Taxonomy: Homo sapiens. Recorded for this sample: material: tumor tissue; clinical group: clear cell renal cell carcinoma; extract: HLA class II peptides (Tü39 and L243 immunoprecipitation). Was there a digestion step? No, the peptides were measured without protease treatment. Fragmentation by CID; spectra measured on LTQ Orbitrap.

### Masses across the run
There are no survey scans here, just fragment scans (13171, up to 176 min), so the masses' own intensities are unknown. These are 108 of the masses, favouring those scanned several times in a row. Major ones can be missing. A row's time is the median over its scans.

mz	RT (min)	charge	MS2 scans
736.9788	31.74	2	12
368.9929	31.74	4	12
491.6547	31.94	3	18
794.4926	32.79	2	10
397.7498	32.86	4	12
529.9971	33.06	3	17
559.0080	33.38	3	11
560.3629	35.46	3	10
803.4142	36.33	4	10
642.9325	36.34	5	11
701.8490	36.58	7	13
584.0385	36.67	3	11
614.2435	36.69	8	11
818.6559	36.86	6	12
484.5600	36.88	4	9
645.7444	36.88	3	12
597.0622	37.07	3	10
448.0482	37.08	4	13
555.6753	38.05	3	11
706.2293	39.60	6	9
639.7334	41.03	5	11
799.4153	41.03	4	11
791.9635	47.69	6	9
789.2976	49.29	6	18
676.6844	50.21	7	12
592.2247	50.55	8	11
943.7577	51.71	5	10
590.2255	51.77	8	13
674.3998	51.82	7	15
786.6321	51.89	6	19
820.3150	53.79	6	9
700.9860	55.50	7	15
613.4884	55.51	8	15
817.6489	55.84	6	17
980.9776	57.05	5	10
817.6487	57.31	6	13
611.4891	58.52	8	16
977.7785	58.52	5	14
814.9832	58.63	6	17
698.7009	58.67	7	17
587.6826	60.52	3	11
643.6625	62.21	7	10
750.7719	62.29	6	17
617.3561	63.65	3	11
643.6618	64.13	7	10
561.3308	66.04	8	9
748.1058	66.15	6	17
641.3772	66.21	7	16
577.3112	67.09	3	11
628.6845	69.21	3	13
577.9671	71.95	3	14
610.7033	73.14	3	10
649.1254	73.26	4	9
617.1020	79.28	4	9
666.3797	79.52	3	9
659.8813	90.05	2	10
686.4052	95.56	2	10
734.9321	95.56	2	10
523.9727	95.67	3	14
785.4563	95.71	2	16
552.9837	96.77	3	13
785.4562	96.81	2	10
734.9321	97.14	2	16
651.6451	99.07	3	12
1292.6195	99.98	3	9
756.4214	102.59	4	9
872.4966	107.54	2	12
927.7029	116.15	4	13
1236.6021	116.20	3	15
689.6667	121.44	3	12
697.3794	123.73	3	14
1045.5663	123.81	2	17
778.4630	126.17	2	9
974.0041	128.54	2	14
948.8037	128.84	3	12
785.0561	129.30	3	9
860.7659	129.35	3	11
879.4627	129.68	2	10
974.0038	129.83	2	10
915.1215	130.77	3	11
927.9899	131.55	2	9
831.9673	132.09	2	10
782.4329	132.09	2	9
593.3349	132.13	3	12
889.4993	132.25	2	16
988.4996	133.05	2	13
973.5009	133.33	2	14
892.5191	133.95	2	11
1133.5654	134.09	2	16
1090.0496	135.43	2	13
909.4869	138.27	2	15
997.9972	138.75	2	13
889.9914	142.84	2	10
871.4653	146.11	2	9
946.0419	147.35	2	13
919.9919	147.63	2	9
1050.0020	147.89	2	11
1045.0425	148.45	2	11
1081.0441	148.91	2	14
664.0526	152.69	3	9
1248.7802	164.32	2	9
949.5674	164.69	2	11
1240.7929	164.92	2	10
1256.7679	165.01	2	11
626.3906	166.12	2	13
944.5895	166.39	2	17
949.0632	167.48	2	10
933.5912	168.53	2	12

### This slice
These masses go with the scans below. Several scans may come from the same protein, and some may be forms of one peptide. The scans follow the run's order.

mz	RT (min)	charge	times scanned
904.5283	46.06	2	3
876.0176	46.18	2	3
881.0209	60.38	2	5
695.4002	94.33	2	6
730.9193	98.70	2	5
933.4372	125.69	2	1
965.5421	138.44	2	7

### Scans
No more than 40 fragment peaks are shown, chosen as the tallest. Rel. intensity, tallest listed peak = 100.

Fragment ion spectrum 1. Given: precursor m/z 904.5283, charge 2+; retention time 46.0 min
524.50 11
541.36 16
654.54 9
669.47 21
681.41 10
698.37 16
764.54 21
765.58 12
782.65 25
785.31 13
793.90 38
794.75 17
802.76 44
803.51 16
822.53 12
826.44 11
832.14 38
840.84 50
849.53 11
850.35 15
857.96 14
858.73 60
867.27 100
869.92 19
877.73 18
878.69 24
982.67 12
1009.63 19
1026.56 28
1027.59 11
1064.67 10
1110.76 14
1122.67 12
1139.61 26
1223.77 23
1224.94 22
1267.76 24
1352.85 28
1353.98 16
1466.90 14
Candidate sequences:
* KGKNIKIISKIENHEG 90%
Protein: Pyruvate kinase PKM (PKM, P14618)
Peak identities: 541.36: b5; 764.54: b7-18; 982.67: b9; 1026.56: y9; 1110.76: b10; 1139.61: y10; 1223.77: b11; 1352.85: b12; 1466.90: b13

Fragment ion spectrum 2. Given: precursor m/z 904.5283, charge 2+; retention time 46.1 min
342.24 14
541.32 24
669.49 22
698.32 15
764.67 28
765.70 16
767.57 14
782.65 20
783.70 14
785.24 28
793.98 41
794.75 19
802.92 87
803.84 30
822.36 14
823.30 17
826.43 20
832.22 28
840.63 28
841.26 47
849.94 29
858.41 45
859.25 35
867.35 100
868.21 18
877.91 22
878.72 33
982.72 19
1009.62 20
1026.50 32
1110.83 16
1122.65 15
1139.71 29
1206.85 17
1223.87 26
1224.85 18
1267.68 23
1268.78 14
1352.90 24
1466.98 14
Candidate sequences:
* KGKNIKIISKIENHEG 90%
Protein: Pyruvate kinase PKM (PKM, P14618)
Peak identities: 698.32: y6; 793.98: b14-17(2+); 826.43: y7; 1026.50: y9; 1206.85: b11-17; 1223.87: b11; 1267.68: y11; 1352.90: b12; 1466.98: b13

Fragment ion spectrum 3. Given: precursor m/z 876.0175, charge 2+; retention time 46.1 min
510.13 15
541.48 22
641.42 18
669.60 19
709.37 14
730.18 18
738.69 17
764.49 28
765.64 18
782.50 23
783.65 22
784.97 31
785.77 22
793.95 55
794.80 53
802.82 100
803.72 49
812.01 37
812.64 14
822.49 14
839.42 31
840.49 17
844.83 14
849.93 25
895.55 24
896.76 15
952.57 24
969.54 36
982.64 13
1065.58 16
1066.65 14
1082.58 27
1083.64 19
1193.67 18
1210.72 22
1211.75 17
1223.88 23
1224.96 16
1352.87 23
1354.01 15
Relative to scan 1, this peptide measures about 57.02 Da lighter. Recurring here: scan 1's b12. Shifted by that mass: that scan's y9 to 969.54 (y8 here), y10 to 1082.58 (y9 here).
Candidate sequences:
* KGKNIKIISKIENHE 90%
Protein: Pyruvate kinase PKM (PKM, P14618)
Peak identities: 764.49: b7-18; 782.50: b7; 793.95: b14-17(2+); 969.54: y8; 982.64: b9; 1065.58: y9-17; 1082.58: y9; 1193.67: y10-17; 1210.72: y10; 1352.87: b12

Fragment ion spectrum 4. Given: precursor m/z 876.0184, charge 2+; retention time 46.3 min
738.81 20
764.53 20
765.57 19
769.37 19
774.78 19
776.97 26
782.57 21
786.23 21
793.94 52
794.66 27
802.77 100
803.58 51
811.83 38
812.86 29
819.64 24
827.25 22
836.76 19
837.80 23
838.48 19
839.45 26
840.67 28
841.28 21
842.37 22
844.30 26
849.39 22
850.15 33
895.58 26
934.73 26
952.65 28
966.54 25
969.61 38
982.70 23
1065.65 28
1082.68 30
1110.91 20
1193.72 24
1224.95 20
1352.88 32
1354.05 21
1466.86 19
Candidate sequences:
* KGKNIKIISKIENHE 75%
* something unlisted 25%
Protein: Pyruvate kinase PKM (PKM, P14618), if the peptide is right
Peak identities: 764.53: b7-18; 769.37: y6; 793.94: b14-17(2+); 895.58: b8; 1352.88: b12; 1466.86: b13

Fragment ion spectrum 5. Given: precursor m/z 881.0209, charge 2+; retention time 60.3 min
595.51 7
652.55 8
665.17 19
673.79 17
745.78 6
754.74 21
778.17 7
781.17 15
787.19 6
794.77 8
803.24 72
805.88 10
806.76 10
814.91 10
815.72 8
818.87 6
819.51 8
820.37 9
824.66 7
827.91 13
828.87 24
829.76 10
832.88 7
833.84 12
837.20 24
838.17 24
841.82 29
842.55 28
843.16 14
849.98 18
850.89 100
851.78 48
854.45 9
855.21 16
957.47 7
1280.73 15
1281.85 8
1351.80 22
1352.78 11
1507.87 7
Candidate sequences:
* RPRAPIIAVTRNPQTA 60%
* something unlisted 40%
Protein: Pyruvate kinase PKM (PKM, P14618), if the peptide is right
Peak identities: 1280.73: y12; 1351.80: y13; 1507.87: y14

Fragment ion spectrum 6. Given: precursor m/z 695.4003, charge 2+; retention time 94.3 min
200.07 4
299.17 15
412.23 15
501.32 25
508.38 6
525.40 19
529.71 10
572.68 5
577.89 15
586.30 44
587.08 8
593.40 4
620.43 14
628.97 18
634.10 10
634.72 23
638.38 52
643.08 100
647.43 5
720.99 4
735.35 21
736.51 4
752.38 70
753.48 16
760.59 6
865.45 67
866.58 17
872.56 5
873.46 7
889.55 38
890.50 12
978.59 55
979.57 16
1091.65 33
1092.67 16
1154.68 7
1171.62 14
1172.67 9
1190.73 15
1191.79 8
Candidate sequences:
* AQVIILNHPGQIS 99%
Protein: Elongation factor 1-alpha 1 (EEF1A1, P68104) (or a close relative)
Peak identities: 299.17: b3; 620.43: b6-18; 735.35: y7-17; 752.38: y7; 865.45: y8; 889.55: b8; 978.59: y9; 1091.65: y10; 1154.68: b11-17; 1171.62: b11; 1172.67: y11-18; 1190.73: y11

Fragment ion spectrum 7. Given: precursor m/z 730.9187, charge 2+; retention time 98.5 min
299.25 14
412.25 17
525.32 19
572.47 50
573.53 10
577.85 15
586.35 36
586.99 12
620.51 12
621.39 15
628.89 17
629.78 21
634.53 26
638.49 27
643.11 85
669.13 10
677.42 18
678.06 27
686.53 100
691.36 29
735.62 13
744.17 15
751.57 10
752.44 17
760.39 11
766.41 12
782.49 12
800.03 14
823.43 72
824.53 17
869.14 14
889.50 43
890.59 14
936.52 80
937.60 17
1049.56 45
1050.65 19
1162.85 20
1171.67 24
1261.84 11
Candidate sequences:
* AQVIILNHPGQISA 80%
* something unlisted 20%
Protein: Elongation factor 1-alpha 1 (EEF1A1, P68104) (or a close relative), if the peptide is right
Peak identities: 412.25: b4; 525.32: b5; 586.35: b11(2+); 621.39: b6-17; 691.36: y7-18; 823.43: y8; 889.50: b8; 936.52: y9; 1049.56: y10; 1171.67: b11

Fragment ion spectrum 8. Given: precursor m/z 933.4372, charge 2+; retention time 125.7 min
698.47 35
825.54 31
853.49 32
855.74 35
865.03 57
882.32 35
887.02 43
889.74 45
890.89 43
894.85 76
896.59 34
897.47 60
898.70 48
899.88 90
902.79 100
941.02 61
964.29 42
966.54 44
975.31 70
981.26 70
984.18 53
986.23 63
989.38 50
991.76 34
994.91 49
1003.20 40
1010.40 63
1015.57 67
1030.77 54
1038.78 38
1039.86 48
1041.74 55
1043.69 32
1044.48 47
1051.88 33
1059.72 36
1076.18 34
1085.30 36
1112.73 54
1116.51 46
Candidate sequences: no confident match

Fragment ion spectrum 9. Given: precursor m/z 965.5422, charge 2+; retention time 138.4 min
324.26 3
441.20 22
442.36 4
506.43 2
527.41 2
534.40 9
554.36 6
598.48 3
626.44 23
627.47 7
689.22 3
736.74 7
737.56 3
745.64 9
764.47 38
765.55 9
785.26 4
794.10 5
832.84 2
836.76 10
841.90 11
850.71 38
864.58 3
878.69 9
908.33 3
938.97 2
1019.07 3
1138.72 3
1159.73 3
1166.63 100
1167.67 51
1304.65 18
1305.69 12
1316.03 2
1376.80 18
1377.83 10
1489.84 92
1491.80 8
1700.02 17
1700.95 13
Candidate sequences: unidentified

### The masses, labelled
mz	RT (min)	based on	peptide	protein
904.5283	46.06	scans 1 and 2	KGKNIKIISKIENHEG	PKM
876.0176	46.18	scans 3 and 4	KGKNIKIISKIENHE	PKM
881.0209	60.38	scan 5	RPRAPIIAVTRNPQTA (uncertain)	PKM, if the peptide is right
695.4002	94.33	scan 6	AQVIILNHPGQIS	EEF1A1 (or a close relative)
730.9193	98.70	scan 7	AQVIILNHPGQISA (uncertain)	EEF1A1 (or a close relative), if the peptide is right
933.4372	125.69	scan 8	unassigned	-
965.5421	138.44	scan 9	unassigned	-

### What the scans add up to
- Scans 1, 2 and 3: 2 peptides of Pyruvate kinase PKM (PKM, P14618). These scans cover residues 261-276 of its 531 residues. Scans 4 and 5 may belong here too.